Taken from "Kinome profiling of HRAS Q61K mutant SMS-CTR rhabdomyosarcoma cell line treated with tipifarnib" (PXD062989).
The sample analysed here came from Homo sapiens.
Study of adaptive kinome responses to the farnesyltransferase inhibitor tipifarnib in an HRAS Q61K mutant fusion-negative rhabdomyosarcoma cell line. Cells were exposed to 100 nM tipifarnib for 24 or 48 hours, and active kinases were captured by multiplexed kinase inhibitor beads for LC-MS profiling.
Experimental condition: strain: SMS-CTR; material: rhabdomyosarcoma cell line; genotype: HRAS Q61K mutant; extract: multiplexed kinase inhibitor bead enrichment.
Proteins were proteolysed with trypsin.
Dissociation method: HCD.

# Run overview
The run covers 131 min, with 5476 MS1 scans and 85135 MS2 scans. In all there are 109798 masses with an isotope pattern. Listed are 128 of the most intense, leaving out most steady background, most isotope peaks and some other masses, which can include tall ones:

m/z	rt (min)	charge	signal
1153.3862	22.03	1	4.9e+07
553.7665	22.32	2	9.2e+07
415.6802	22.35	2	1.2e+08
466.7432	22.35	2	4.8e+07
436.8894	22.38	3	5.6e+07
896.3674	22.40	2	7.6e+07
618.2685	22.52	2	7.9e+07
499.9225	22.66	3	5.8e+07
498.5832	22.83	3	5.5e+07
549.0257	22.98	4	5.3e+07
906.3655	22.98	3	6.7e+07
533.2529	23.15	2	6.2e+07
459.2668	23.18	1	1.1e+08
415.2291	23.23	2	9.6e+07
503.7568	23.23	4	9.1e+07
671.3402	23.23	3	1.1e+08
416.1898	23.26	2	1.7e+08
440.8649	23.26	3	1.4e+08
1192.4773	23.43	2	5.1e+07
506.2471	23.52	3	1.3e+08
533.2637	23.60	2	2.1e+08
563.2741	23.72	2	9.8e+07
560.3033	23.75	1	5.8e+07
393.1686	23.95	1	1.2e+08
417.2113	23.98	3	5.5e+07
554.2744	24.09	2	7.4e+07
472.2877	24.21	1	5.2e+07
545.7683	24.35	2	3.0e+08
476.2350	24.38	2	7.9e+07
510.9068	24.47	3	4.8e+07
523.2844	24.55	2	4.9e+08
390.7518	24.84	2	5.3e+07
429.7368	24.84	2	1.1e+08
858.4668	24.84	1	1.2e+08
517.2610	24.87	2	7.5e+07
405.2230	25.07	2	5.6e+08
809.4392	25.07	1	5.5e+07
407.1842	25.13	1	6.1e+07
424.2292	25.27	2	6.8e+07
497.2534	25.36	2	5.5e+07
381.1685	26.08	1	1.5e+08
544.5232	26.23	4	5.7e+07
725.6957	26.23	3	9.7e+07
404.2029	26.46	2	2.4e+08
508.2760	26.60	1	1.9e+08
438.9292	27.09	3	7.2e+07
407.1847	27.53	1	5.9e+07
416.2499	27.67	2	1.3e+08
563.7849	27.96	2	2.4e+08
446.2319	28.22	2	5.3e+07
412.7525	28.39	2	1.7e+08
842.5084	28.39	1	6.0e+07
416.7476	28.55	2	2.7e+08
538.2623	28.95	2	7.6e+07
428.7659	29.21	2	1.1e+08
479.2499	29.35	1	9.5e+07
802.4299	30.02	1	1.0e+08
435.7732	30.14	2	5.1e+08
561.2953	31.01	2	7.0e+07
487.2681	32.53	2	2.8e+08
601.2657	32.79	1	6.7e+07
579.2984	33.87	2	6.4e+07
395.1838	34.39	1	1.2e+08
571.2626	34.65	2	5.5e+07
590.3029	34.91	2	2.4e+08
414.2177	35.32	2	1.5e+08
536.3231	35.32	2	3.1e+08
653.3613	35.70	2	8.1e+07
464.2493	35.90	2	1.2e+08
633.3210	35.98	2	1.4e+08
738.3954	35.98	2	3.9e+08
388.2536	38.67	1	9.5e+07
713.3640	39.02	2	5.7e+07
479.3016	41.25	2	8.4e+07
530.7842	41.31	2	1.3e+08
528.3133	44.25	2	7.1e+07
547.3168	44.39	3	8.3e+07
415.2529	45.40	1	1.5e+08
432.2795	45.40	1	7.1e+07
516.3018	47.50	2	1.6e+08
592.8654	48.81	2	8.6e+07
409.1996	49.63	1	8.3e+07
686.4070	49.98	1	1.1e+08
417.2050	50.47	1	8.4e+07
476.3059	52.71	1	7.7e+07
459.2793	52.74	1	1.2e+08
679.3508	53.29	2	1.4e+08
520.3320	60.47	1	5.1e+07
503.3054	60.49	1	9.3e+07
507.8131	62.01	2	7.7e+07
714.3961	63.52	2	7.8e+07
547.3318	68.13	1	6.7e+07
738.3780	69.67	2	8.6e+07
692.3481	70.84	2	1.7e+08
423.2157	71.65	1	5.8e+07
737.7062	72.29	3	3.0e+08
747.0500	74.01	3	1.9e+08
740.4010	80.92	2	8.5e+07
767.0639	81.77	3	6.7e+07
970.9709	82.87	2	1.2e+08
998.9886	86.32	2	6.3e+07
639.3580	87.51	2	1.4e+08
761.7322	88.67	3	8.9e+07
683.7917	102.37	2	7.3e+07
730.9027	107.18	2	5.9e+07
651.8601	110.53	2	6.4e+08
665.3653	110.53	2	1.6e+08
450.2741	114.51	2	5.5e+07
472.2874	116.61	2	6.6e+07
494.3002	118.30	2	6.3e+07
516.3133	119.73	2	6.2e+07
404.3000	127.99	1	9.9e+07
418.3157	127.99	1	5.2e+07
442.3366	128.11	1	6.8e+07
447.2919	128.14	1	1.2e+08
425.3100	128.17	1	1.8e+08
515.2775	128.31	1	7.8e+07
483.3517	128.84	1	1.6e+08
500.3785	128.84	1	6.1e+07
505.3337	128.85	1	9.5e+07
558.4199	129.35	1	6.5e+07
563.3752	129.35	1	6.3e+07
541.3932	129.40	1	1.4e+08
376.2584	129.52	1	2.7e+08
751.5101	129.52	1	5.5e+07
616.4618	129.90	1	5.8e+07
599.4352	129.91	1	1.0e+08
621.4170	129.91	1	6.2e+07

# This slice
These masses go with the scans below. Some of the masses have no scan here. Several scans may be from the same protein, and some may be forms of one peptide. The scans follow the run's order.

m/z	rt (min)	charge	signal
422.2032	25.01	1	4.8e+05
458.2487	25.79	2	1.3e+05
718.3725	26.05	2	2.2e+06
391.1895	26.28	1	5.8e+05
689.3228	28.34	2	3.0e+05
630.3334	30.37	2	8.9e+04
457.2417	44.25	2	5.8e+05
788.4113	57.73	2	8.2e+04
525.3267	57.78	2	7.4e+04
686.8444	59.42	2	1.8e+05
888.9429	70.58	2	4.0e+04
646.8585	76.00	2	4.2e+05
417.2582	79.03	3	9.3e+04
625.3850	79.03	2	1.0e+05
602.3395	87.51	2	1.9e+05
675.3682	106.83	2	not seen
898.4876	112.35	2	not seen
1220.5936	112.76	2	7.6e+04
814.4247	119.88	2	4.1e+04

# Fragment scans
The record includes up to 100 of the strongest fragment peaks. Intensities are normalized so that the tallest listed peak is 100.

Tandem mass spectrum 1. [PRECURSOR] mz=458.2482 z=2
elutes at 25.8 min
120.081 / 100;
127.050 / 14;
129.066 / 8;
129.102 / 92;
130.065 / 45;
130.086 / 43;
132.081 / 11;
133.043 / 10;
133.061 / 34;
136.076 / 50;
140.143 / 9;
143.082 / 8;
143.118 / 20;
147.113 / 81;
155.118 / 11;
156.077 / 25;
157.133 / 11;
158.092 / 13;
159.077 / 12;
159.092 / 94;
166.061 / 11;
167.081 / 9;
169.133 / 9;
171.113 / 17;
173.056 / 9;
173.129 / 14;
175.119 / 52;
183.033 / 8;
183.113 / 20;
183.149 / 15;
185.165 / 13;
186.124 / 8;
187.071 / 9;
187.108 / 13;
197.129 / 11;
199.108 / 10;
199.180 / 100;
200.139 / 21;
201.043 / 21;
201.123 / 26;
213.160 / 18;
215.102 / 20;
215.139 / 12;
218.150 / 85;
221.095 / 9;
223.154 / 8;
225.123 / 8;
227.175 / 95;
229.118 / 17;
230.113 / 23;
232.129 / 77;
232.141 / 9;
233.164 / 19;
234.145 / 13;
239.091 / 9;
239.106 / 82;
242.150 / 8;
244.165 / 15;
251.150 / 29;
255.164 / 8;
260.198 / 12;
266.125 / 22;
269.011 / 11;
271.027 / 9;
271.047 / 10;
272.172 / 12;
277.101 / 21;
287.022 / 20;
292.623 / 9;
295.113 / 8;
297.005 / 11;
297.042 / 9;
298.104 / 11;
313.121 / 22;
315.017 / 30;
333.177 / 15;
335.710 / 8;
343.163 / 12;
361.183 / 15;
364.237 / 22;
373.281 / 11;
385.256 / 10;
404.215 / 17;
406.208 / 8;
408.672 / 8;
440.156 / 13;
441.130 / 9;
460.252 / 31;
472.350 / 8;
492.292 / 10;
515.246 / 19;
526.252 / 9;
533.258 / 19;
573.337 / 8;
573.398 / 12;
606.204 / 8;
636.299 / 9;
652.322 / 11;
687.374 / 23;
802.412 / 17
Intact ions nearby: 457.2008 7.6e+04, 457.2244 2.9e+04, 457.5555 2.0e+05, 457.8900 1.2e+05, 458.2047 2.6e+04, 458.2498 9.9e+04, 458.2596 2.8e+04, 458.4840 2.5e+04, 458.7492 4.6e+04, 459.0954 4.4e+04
Interpretation: LDNIVGER, probability 85%
Protein: Keratin, type II cytoskeletal 6B (KRT6B, P04259) (or a close relative), a common contaminant
What each peak is:
158.092 → y1-NH3
175.119 → y1
201.123 → a2
229.118 → b2
343.163 → b3
361.183 → y3
460.252 → y4
573.337 → y5
687.374 → y6
802.412 → y7

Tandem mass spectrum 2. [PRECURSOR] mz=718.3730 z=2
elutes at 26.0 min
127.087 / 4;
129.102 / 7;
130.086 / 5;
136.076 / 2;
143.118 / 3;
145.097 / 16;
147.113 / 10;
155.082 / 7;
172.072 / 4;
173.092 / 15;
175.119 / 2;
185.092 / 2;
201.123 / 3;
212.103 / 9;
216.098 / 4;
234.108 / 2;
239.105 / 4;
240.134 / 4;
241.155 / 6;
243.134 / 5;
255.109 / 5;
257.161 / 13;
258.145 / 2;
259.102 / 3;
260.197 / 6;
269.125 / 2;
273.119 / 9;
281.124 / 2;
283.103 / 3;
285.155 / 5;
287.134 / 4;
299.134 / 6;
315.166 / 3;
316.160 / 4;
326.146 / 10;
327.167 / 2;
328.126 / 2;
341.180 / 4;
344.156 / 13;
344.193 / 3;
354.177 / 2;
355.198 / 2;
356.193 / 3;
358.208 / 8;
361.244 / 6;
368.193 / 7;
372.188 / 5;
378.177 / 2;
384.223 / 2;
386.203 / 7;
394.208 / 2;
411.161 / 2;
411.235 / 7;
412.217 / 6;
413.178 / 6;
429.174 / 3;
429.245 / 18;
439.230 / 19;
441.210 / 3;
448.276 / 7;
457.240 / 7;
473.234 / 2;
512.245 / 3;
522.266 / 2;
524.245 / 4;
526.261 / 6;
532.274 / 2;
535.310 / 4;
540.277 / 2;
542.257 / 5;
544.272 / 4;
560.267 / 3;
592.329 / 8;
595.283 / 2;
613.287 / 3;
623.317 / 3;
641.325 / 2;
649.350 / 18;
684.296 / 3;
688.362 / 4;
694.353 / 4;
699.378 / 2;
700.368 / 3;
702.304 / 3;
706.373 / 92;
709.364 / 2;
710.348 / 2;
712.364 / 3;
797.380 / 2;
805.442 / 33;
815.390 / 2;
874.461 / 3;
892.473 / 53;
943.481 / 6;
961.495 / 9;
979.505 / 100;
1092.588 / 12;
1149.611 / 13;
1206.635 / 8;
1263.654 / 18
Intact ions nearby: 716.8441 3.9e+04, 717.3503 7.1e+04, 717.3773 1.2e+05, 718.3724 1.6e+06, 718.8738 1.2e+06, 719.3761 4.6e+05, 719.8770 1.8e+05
Interpretation: ATGGGLSSVGGGSSTIK, probability 99%
Protein: Keratin, type II cytoskeletal 6B (KRT6B, P04259) (or a close relative), a common contaminant
What each peak is:
129.102 → y1-H2O
130.086 → y1-NH3
145.097 → a2
147.113 → y1
155.082 → b2-H2O
172.072 → int(GGG)
173.092 → b2
201.123 → int(LS)
212.103 → b3-H2O
216.098 → int(TGG)
240.134 → int(GLS-H2O)
258.145 → int(GLS)
259.102 → int(GGGS)
260.197 → y2
269.125 → b4-H2O
273.119 → int(TGGG)
285.155 → int(GGGL)
287.134 → b4
315.166 → int(GGLS)
316.160 → a5
326.146 → b5-H2O
344.156 → b5
361.244 → y3
429.245 → a6
439.230 → b6-H2O
448.276 → y4
457.240 → b6
526.261 → b7-H2O
535.310 → y5
544.272 → b7
592.329 → y6
649.350 → y7
688.362 → y8-H2O
706.373 → y8
709.364 → prec-H2O++
712.364 → b9-H2O
805.442 → y9
874.461 → y10-H2O
892.473 → y10
961.495 → y11-H2O
979.505 → y11
1092.588 → y12
1149.611 → y13
1206.635 → y14
1263.654 → y15

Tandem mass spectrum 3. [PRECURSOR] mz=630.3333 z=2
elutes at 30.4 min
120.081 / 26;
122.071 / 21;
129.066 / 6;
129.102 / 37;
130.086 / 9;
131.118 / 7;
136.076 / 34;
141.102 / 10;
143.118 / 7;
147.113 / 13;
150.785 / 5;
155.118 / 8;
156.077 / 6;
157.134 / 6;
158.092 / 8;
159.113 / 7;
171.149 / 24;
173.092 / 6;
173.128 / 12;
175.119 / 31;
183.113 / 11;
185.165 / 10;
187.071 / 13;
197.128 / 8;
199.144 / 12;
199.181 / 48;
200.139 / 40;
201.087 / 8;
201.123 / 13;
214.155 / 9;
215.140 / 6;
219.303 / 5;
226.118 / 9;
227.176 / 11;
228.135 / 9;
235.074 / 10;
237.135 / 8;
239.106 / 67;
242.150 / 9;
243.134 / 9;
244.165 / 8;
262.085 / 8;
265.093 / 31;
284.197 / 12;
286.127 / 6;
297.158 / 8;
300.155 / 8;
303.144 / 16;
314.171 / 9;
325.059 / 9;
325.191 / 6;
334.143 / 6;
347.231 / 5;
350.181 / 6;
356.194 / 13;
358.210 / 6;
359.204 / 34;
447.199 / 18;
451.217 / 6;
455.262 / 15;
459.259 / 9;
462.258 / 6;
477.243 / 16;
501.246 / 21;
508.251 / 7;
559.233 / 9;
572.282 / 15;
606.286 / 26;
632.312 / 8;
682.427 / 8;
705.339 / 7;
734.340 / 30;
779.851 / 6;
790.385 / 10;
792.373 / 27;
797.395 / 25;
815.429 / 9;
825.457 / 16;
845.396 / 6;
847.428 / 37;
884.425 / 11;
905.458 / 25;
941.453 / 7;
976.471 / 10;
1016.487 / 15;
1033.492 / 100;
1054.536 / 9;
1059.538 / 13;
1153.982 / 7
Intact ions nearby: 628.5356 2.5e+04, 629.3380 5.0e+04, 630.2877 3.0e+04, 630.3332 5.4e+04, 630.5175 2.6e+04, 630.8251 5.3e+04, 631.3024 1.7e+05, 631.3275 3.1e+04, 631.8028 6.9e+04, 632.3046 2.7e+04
Interpretation: LLGELQESQSR, probability 99%
Protein: NF-kappa-B essential modulator (IKBKG, Q9Y6K9)
What each peak is:
158.092 → y1-NH3
175.119 → y1
199.181 → a2
227.176 → b2
284.197 → b3
300.155 → int(LGE)
477.243 → y4
606.286 → y5
734.340 → y6
847.428 → y7
976.471 → y8
1033.492 → y9

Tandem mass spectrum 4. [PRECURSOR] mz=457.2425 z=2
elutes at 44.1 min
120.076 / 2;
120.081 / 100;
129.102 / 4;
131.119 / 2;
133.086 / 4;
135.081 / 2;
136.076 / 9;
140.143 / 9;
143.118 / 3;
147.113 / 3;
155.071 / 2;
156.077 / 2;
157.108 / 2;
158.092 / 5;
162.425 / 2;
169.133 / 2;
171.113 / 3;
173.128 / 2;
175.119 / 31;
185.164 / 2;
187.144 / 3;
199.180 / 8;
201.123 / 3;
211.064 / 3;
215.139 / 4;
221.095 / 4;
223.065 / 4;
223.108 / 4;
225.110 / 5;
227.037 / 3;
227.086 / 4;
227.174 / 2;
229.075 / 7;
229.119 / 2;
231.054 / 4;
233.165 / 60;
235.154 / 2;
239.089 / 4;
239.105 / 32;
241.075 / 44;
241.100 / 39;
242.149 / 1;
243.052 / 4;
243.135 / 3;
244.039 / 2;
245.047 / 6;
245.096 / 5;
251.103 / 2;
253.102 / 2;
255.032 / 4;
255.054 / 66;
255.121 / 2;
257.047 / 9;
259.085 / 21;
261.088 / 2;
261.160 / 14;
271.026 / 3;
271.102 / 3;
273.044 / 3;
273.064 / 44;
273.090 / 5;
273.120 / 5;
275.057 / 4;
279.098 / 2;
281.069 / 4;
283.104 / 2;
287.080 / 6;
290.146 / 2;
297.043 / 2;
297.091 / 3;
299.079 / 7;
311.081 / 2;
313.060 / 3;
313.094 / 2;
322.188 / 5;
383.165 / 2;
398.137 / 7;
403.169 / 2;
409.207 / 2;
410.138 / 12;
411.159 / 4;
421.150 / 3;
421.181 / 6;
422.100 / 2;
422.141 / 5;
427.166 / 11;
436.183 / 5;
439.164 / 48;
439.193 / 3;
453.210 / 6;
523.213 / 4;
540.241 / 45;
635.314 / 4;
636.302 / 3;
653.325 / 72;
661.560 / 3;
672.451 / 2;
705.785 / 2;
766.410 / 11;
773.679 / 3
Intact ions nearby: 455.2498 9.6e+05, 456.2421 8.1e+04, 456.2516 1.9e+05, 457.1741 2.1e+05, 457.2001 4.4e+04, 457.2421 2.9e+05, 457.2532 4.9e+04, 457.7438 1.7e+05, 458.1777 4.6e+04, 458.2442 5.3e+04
Interpretation: FLISYDR, probability 99%
Protein: Phosphatidylinositol 5-phosphate 4-kinase type-2 gamma (PIP4K2C, Q8TBX8)
What each peak is:
120.081 → imm. F
136.076 → imm. Y
157.108 → y1-H2O
158.092 → y1-NH3
175.119 → y1
233.165 → a2
261.160 → b2
273.120 → y2-NH3
290.146 → y2
436.183 → y3-NH3
453.210 → y3
523.213 → y4-NH3
540.241 → y4
635.314 → y5-H2O
636.302 → y5-NH3
653.325 → y5
766.410 → y6

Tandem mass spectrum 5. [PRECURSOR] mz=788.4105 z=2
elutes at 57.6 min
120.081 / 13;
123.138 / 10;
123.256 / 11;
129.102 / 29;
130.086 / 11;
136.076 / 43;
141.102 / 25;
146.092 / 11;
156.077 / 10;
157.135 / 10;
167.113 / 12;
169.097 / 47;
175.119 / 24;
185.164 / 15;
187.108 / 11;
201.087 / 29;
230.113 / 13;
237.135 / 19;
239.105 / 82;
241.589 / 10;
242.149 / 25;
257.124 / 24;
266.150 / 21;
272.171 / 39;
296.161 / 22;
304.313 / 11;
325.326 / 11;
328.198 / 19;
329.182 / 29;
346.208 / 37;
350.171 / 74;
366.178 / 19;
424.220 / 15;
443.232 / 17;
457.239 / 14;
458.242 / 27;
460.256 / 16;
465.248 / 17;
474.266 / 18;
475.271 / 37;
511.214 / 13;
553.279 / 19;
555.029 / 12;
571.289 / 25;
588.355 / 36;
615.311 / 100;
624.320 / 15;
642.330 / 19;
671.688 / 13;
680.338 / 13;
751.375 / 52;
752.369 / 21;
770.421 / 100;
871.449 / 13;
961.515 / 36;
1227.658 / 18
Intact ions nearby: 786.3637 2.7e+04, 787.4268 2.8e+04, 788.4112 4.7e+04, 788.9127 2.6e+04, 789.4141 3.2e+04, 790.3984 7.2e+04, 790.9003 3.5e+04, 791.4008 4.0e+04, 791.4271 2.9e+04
Interpretation: HVEVSQAPLPPAPAY, probability 99%
Protein: NF-kappa-B essential modulator (IKBKG, Q9Y6K9)
What each peak is:
136.076 → imm. Y
237.135 → b2
266.150 → int(PPA)
350.171 → y3
366.178 → b3
465.248 → b4
615.311 → y6
680.338 → b6
751.375 → b7
961.515 → b9

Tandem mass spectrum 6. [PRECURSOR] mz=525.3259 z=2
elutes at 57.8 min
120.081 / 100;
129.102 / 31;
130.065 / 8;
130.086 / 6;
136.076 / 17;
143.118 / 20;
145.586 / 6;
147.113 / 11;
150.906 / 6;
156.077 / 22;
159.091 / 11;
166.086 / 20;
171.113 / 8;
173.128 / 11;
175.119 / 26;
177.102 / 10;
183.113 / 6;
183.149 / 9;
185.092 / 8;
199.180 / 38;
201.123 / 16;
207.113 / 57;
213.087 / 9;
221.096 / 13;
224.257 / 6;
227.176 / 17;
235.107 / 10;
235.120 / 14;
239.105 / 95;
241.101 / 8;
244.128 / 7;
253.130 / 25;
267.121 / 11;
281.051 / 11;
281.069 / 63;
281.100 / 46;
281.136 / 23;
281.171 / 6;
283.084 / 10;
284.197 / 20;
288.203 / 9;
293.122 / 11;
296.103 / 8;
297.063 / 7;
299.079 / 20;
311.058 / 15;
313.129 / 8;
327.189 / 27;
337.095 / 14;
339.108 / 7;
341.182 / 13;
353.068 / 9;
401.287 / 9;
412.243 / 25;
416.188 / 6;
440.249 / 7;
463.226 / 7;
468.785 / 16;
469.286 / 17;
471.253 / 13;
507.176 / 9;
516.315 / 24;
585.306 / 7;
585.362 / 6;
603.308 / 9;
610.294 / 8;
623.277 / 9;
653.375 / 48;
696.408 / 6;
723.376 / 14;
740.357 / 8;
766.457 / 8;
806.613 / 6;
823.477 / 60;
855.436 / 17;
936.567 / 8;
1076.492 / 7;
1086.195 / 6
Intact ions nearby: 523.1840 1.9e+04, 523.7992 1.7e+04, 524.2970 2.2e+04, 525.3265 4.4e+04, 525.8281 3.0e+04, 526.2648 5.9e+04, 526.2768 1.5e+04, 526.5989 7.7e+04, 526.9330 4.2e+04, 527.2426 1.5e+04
Interpretation: LLGIHDIIR, probability 99%
Protein: Phosphatidylinositol 5-phosphate 4-kinase type-2 gamma (PIP4K2C, Q8TBX8)
What each peak is:
175.119 → y1
199.180 → a2
227.176 → b2
284.197 → b3
288.203 → y2
327.189 → y5++
401.287 → y3
412.243 → y7++
468.785 → y8++
469.286 → y8++ 13C
516.315 → y4
653.375 → y5
766.457 → y6
823.477 → y7
936.567 → y8

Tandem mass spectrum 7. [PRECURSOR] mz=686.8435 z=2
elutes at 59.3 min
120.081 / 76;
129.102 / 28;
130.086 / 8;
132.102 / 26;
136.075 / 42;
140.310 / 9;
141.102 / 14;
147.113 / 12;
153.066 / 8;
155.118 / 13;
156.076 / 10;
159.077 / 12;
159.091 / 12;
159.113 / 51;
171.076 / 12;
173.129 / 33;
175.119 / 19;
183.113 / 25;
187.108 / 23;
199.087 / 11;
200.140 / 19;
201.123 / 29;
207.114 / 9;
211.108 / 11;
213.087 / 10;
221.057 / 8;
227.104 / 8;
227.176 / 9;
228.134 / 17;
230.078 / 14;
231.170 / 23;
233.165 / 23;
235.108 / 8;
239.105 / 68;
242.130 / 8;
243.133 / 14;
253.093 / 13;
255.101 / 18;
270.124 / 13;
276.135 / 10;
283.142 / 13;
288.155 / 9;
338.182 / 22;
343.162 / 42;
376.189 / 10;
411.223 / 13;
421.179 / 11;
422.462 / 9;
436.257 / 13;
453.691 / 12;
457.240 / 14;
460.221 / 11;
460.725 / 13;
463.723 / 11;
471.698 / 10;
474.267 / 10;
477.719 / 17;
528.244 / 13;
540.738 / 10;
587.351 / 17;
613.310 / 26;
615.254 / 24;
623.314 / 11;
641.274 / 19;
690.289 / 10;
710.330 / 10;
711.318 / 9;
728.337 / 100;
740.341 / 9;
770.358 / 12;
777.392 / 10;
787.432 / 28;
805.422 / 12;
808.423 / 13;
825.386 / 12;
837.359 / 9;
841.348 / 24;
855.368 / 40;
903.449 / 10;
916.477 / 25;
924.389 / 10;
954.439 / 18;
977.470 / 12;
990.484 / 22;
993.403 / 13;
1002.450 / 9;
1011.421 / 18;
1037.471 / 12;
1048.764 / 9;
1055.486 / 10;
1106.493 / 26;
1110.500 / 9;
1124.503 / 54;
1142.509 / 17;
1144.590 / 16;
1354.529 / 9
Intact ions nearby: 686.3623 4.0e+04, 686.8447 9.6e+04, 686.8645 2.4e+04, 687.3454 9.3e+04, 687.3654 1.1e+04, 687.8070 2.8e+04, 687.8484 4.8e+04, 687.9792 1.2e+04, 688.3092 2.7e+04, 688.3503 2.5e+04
Interpretation: LSFQHDPETSVL, probability 99%
Protein: Neutral alpha-glucosidase AB (GANAB, Q14697)
What each peak is:
120.081 → imm. F
132.102 → y1
173.129 → a2
183.113 → b2-H2O
201.123 → b2
231.170 → y2
288.155 → int(TSV)
477.719 → b8++
528.244 → b9++
613.310 → b5
710.330 → b6-H2O
728.337 → b6
825.386 → b7
954.439 → b8
1037.471 → b9-H2O
1055.486 → b9
1124.503 → b10-H2O
1142.509 → b10

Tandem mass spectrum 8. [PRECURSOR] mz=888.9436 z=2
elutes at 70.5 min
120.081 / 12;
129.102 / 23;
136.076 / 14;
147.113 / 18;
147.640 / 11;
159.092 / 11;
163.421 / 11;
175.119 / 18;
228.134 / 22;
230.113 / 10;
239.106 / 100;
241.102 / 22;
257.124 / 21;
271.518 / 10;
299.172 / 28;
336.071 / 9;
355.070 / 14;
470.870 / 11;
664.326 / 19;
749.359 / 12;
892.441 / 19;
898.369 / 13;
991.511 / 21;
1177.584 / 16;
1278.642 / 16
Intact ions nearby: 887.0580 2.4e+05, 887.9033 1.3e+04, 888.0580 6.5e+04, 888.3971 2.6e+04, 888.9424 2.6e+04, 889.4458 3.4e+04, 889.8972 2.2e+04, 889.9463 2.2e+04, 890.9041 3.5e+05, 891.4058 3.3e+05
Interpretation: LNAAETWVDISSNTAGK, probability 99%
Protein: Neutral alpha-glucosidase AB (GANAB, Q14697)
What each peak is:
129.102 → y1-H2O
147.113 → y1
159.092 → imm. W
228.134 → b2
230.113 → int(TAG)
257.124 → int(NAA)
299.172 → b3
664.326 → y7
892.441 → y9
991.511 → y10
1177.584 → y11
1278.642 → y12

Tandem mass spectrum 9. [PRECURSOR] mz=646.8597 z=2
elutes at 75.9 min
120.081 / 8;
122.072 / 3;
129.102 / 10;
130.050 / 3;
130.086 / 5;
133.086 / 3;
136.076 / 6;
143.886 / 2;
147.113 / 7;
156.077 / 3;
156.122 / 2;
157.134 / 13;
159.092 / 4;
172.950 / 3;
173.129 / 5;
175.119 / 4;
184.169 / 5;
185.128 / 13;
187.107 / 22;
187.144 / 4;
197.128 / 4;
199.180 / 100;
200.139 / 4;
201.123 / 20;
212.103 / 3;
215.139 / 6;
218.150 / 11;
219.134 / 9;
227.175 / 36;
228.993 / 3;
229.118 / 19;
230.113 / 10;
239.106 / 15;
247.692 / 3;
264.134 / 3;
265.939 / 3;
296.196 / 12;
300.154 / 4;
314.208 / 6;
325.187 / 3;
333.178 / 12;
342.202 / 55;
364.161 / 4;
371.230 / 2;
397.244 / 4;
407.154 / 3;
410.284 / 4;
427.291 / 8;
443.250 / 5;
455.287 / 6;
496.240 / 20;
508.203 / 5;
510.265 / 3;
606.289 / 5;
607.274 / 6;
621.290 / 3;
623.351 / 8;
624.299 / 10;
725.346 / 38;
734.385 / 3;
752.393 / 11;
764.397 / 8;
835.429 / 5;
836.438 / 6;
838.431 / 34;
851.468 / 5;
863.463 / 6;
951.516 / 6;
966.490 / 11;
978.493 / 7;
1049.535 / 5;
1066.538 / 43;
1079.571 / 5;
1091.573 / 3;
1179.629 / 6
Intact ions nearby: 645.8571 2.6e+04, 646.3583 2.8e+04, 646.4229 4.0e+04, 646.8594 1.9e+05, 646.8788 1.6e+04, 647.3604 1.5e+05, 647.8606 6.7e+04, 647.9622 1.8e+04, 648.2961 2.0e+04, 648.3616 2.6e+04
Interpretation: LIDILTQYDAK, probability 99%
Protein: Phosphatidylinositol 5-phosphate 4-kinase type-2 gamma (PIP4K2C, Q8TBX8)
What each peak is:
129.102 → y1-H2O
130.086 → y1-NH3
136.076 → imm. Y
147.113 → y1
187.144 → int(LT-CO)
197.128 → int(LT-H2O)
199.180 → a2
200.139 → y2-H2O
201.123 → y2-NH3
212.103 → int(TQ-H2O)
215.139 → int(LT)
218.150 → y2
227.175 → b2
229.118 → int(ID)
230.113 → int(TQ)
314.208 → a3
333.178 → y3
342.202 → b3
407.154 → int(QYD)
427.291 → a4
443.250 → int(DILT)
455.287 → b4
496.240 → y4
508.203 → int(TQYD)
606.289 → y5-H2O
607.274 → y5-NH3
624.299 → y5
725.346 → y6
838.431 → y7
951.516 → y8
1066.538 → y9
1179.629 → y10

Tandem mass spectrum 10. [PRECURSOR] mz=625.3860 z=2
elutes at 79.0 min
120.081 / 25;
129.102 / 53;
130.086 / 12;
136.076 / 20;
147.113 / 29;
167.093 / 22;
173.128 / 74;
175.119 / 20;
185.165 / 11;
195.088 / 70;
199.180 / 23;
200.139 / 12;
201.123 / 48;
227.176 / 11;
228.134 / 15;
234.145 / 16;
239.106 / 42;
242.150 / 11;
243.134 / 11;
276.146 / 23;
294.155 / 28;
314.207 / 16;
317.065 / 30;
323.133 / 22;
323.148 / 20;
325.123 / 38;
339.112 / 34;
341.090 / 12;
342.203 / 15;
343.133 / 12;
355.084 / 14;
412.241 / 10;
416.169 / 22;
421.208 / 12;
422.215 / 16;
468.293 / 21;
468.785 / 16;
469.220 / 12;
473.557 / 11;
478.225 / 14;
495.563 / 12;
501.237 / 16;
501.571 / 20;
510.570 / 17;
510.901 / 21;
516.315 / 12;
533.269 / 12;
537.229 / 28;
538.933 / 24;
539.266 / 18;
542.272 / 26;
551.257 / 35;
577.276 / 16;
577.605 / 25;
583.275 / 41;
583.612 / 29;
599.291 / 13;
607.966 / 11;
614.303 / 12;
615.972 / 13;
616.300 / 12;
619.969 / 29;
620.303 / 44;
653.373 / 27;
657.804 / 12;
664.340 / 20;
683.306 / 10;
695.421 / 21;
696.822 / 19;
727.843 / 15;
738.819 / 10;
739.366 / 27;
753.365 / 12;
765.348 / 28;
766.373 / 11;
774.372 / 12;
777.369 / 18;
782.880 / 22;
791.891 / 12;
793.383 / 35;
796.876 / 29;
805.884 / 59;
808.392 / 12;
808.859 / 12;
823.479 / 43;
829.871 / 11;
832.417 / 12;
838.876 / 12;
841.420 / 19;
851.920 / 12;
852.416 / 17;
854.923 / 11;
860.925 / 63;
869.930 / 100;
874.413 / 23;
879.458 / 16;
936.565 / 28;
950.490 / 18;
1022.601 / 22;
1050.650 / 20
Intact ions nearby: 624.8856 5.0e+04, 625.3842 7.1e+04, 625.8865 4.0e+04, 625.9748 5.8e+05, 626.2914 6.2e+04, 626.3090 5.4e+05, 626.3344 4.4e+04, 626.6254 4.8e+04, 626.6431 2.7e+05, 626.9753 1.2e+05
Compared with scan 6, the neutral mass is about 200.12 Da heavier. The peaks in common include scan 6's y1, y4, y5, y7, y7++, y8 and y8++.
Interpretation: SLLLGIHDIIR, probability 70%
Protein: Phosphatidylinositol 5-phosphate 4-kinase type-2 gamma (PIP4K2C, Q8TBX8), if the peptide is right
What each peak is:
173.128 → a2
175.119 → y1
201.123 → b2
314.207 → b3
412.241 → y7++
468.785 → y8++
516.315 → y4
653.373 → y5
823.479 → y7
936.565 → y8

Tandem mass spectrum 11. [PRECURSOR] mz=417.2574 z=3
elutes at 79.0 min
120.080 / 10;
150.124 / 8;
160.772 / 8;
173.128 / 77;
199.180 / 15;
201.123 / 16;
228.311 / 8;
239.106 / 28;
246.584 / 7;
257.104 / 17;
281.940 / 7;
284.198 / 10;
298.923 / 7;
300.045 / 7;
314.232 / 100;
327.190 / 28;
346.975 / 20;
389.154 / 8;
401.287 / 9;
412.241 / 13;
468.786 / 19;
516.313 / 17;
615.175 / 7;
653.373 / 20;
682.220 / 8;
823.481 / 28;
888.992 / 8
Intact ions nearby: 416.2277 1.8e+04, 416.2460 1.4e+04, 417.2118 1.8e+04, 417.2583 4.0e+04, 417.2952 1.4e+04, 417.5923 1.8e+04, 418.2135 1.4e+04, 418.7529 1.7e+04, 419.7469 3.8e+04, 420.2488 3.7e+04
Against scan 6, the neutral mass is about 200.11 Da heavier. Shared peaks include scan 6's y3, y4, y5, y5++, y7, y7++ and y8++.
Interpretation: SLLLGIHDIIR, probability 99%
Protein: Phosphatidylinositol 5-phosphate 4-kinase type-2 gamma (PIP4K2C, Q8TBX8)
What each peak is:
173.128 → a2
201.123 → b2
284.198 → int(LLG)
327.190 → y5++
401.287 → y3
412.241 → y7++
468.786 → y8++
516.313 → y4
653.373 → y5
823.481 → y7

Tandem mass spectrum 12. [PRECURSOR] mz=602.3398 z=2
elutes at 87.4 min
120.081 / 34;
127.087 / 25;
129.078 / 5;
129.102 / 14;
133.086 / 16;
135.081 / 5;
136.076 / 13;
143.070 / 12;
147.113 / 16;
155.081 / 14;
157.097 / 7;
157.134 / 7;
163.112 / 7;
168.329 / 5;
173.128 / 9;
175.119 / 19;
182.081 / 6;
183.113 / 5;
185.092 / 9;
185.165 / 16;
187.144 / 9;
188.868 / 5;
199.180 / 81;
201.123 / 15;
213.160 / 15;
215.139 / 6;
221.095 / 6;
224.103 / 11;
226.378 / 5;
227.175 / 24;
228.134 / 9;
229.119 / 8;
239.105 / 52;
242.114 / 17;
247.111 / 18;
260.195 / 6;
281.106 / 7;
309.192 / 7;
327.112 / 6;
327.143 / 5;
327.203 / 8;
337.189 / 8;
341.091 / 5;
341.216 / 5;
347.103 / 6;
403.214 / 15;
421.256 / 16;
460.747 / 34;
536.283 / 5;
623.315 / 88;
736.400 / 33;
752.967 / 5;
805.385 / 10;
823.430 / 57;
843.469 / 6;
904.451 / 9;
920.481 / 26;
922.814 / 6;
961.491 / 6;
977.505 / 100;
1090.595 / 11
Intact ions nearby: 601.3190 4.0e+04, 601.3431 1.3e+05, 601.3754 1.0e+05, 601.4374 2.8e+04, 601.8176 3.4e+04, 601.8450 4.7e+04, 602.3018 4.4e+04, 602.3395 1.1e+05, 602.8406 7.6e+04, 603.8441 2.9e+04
Interpretation: LLGPSISDVFR, probability 99%
Protein: Neutral alpha-glucosidase AB (GANAB, Q14697)
What each peak is:
120.081 → imm. F
127.087 → int(GP-CO)
155.081 → int(GP)
157.097 → int(PS-CO)
173.128 → int(SI-CO)
175.119 → y1
183.113 → int(SI-H2O)
185.092 → int(PS)
199.180 → a2
201.123 → int(SI)
224.103 → int(GPS-H2O)
227.175 → b2
242.114 → int(GPS)
403.214 → y7-H2O++
421.256 → y3
460.747 → y8++
536.283 → y4
623.315 → y5
736.400 → y6
823.430 → y7
920.481 → y8
977.505 → y9
1090.595 → y10

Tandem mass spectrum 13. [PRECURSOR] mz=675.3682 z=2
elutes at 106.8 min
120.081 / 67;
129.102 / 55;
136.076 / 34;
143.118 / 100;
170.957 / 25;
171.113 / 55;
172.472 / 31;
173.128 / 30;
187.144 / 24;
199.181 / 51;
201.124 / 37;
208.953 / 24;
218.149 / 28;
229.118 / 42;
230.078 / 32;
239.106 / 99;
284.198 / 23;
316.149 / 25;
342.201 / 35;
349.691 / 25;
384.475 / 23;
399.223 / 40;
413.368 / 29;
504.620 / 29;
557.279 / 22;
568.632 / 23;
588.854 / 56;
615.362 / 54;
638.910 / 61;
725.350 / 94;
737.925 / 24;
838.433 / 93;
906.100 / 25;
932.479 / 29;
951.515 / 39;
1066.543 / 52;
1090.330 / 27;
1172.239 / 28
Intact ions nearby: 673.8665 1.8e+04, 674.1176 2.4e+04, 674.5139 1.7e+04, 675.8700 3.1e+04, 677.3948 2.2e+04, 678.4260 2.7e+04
Compared with scan 9, the neutral mass is about 57.02 Da heavier. The peaks in common include that scan's y2, y6, y7, y8 and y9. Moved by the same mass: that scan's b2 to 284.198 (b3 here), b3 to 399.223 (b4 here).
Interpretation: GLIDILTQYDAK, probability 99%
Protein: Phosphatidylinositol 5-phosphate 4-kinase type-2 gamma (PIP4K2C, Q8TBX8)
What each peak is:
129.102 → y1-H2O
136.076 → imm. Y
143.118 → a2
171.113 → b2
201.124 → y2-NH3
218.149 → y2
284.198 → b3
316.149 → y3-NH3
342.201 → int(LID)
399.223 → b4
725.350 → y6
838.433 → y7
951.515 → y8
1066.543 → y9

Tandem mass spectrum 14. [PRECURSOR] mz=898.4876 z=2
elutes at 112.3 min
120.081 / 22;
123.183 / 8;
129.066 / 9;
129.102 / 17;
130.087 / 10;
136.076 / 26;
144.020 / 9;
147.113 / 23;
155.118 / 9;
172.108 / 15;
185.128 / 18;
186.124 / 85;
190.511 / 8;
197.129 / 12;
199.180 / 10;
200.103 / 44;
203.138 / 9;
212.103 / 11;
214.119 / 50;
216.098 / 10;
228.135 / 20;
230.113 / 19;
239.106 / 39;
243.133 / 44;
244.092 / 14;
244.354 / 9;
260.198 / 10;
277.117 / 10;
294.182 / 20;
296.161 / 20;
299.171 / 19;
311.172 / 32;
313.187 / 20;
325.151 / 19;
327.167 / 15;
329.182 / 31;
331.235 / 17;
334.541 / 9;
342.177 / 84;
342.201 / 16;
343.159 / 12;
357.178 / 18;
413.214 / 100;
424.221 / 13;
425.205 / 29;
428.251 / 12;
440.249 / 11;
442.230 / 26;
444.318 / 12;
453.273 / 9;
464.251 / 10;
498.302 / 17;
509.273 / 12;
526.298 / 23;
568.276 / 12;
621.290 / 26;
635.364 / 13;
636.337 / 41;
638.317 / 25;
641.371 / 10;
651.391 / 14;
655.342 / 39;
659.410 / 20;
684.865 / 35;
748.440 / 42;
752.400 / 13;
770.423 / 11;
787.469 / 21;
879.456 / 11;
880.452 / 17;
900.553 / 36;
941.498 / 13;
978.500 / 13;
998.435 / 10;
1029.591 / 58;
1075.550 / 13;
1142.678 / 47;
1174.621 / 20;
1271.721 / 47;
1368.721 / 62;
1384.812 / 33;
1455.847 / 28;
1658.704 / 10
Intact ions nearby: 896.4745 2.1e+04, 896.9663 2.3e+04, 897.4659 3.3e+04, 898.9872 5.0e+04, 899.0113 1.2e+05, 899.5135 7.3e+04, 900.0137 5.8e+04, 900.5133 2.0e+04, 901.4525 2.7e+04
Interpretation: LSQVPPPVMLLPDDFK, probability 99%
Protein: Phosphatidylinositol 5-phosphate 4-kinase type-2 gamma (PIP4K2C, Q8TBX8)
What each peak is:
120.081 → imm. F
129.102 → y1-H2O
130.087 → y1-NH3
147.113 → y1
294.182 → y2
311.172 → b3-H2O
329.182 → b3
428.251 → b4
621.290 → y5
636.337 → y11++
684.865 → y12++
978.500 → y8
1174.621 → y10
1368.721 → y12

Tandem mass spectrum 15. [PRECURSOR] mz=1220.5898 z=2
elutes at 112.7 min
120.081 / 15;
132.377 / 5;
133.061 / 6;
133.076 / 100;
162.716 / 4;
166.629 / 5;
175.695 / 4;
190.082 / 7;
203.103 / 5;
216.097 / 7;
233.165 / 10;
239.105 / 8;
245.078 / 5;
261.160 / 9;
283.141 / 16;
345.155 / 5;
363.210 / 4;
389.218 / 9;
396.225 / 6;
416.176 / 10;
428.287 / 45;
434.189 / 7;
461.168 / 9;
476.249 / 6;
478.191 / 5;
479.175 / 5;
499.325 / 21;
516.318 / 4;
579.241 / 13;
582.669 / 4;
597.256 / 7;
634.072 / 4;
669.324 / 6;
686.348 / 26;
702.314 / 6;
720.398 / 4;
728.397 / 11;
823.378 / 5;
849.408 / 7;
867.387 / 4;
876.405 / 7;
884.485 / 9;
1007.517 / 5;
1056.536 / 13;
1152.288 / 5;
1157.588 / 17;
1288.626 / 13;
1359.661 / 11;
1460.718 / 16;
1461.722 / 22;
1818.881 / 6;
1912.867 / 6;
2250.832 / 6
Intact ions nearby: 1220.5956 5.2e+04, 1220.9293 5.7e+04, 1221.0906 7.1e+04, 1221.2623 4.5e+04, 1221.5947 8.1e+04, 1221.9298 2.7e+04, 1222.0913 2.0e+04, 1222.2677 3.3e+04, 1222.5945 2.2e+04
Interpretation: FLQSFDEITAMTGDGVNDAPALK, probability 99%
Protein: Sarcoplasmic/endoplasmic reticulum calcium ATPase 2 (ATP2A2, P16615)
What each peak is:
120.081 → imm. F
233.165 → a2
261.160 → b2
389.218 → b3
428.287 → y4
476.249 → b4
478.191 → int(QSFD)
479.175 → int(SFDE)
499.325 → y5
728.397 → y7
867.387 → b7
884.485 → y9
1056.536 → y11
1157.588 → y12
1288.626 → y13
1359.661 → y14
1460.718 → y15
1461.722 → y15 13C

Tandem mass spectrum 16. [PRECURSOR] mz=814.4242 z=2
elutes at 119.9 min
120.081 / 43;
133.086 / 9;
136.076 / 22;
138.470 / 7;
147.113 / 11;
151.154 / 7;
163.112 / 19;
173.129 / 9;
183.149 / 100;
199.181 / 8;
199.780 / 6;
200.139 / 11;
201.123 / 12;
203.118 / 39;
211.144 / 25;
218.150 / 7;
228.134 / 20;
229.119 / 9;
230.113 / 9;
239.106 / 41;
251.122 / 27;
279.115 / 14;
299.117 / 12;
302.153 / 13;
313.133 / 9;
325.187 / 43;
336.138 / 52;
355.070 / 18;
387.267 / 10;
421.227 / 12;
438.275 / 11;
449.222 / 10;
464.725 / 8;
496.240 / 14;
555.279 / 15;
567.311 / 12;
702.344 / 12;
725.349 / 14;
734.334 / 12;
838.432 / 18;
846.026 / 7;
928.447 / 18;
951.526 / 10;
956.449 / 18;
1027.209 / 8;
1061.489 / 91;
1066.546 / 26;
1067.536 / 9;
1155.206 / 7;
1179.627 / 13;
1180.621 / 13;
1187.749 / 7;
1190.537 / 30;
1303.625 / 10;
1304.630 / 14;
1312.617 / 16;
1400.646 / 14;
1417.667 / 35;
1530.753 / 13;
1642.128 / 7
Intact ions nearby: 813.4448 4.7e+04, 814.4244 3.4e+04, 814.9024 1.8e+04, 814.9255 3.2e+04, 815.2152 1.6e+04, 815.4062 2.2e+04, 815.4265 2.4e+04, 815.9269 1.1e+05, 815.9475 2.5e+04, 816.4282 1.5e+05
Relative to scan 13, the neutral mass is about 278.11 Da heavier. Shared peaks include scan 13's y2, y6, y7 and y9. Moved by the same mass: that scan's b2 to 449.222 (b4 here).
Interpretation: FMGLIDILTQYDAK, probability 99%
Protein: Phosphatidylinositol 5-phosphate 4-kinase type-2 gamma (PIP4K2C, Q8TBX8)
What each peak is:
120.081 → imm. F
136.076 → imm. Y
147.113 → y1
200.139 → y2-H2O
201.123 → y2-NH3
218.150 → y2
251.122 → a2
279.115 → b2
302.153 → int(MGL)
336.138 → b3
421.227 → a4
449.222 → b4
496.240 → y4
725.349 → y6
838.432 → y7
1066.546 → y9
1179.627 → y10
1180.621 → y10 13C

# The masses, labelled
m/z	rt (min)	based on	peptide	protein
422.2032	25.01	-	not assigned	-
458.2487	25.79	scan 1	LDNIVGER	KRT6B (or a close relative), a contaminant
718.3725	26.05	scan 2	ATGGGLSSVGGGSSTIK	KRT6B (or a close relative), a contaminant
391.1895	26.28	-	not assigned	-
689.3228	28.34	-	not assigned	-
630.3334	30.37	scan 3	LLGELQESQSR	IKBKG
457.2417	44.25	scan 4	FLISYDR	PIP4K2C
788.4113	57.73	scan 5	HVEVSQAPLPPAPAY	IKBKG
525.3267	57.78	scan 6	LLGIHDIIR	PIP4K2C
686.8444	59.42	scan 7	LSFQHDPETSVL	GANAB
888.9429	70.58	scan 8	LNAAETWVDISSNTAGK	GANAB
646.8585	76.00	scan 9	LIDILTQYDAK	PIP4K2C
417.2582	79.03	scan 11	SLLLGIHDIIR	PIP4K2C
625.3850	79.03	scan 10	SLLLGIHDIIR (uncertain)	PIP4K2C, if the peptide is right
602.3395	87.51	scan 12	LLGPSISDVFR	GANAB
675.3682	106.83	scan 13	GLIDILTQYDAK	PIP4K2C
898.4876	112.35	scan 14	LSQVPPPVMLLPDDFK	PIP4K2C
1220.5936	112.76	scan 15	FLQSFDEITAMTGDGVNDAPALK	ATP2A2
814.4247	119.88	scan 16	FMGLIDILTQYDAK	PIP4K2C

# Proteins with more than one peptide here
- Scans 1 and 2: 2 peptides of Keratin, type II cytoskeletal 6B (KRT6B, P04259), a common contaminant. These scans cover residues 225-232 and 534-550 of its 564 residues.
- Scans 3 and 5: 2 peptides of NF-kappa-B essential modulator (IKBKG, Q9Y6K9). These scans cover residues 149-159 and 360-374 of its 419 residues.
- Scans 4, 6, 9, 11, 13, 14 and 16: 7 peptides of Phosphatidylinositol 5-phosphate 4-kinase type-2 gamma (PIP4K2C, Q8TBX8). These scans cover residues 62-77, 141-147, 282-292 and 369-382 of its 421 residues. Scan 10 may belong here too.
- Scans 7, 8 and 12: 3 peptides of Neutral alpha-glucosidase AB (GANAB, Q14697). These scans cover residues 316-332, 367-377 and 915-926 of its 944 residues.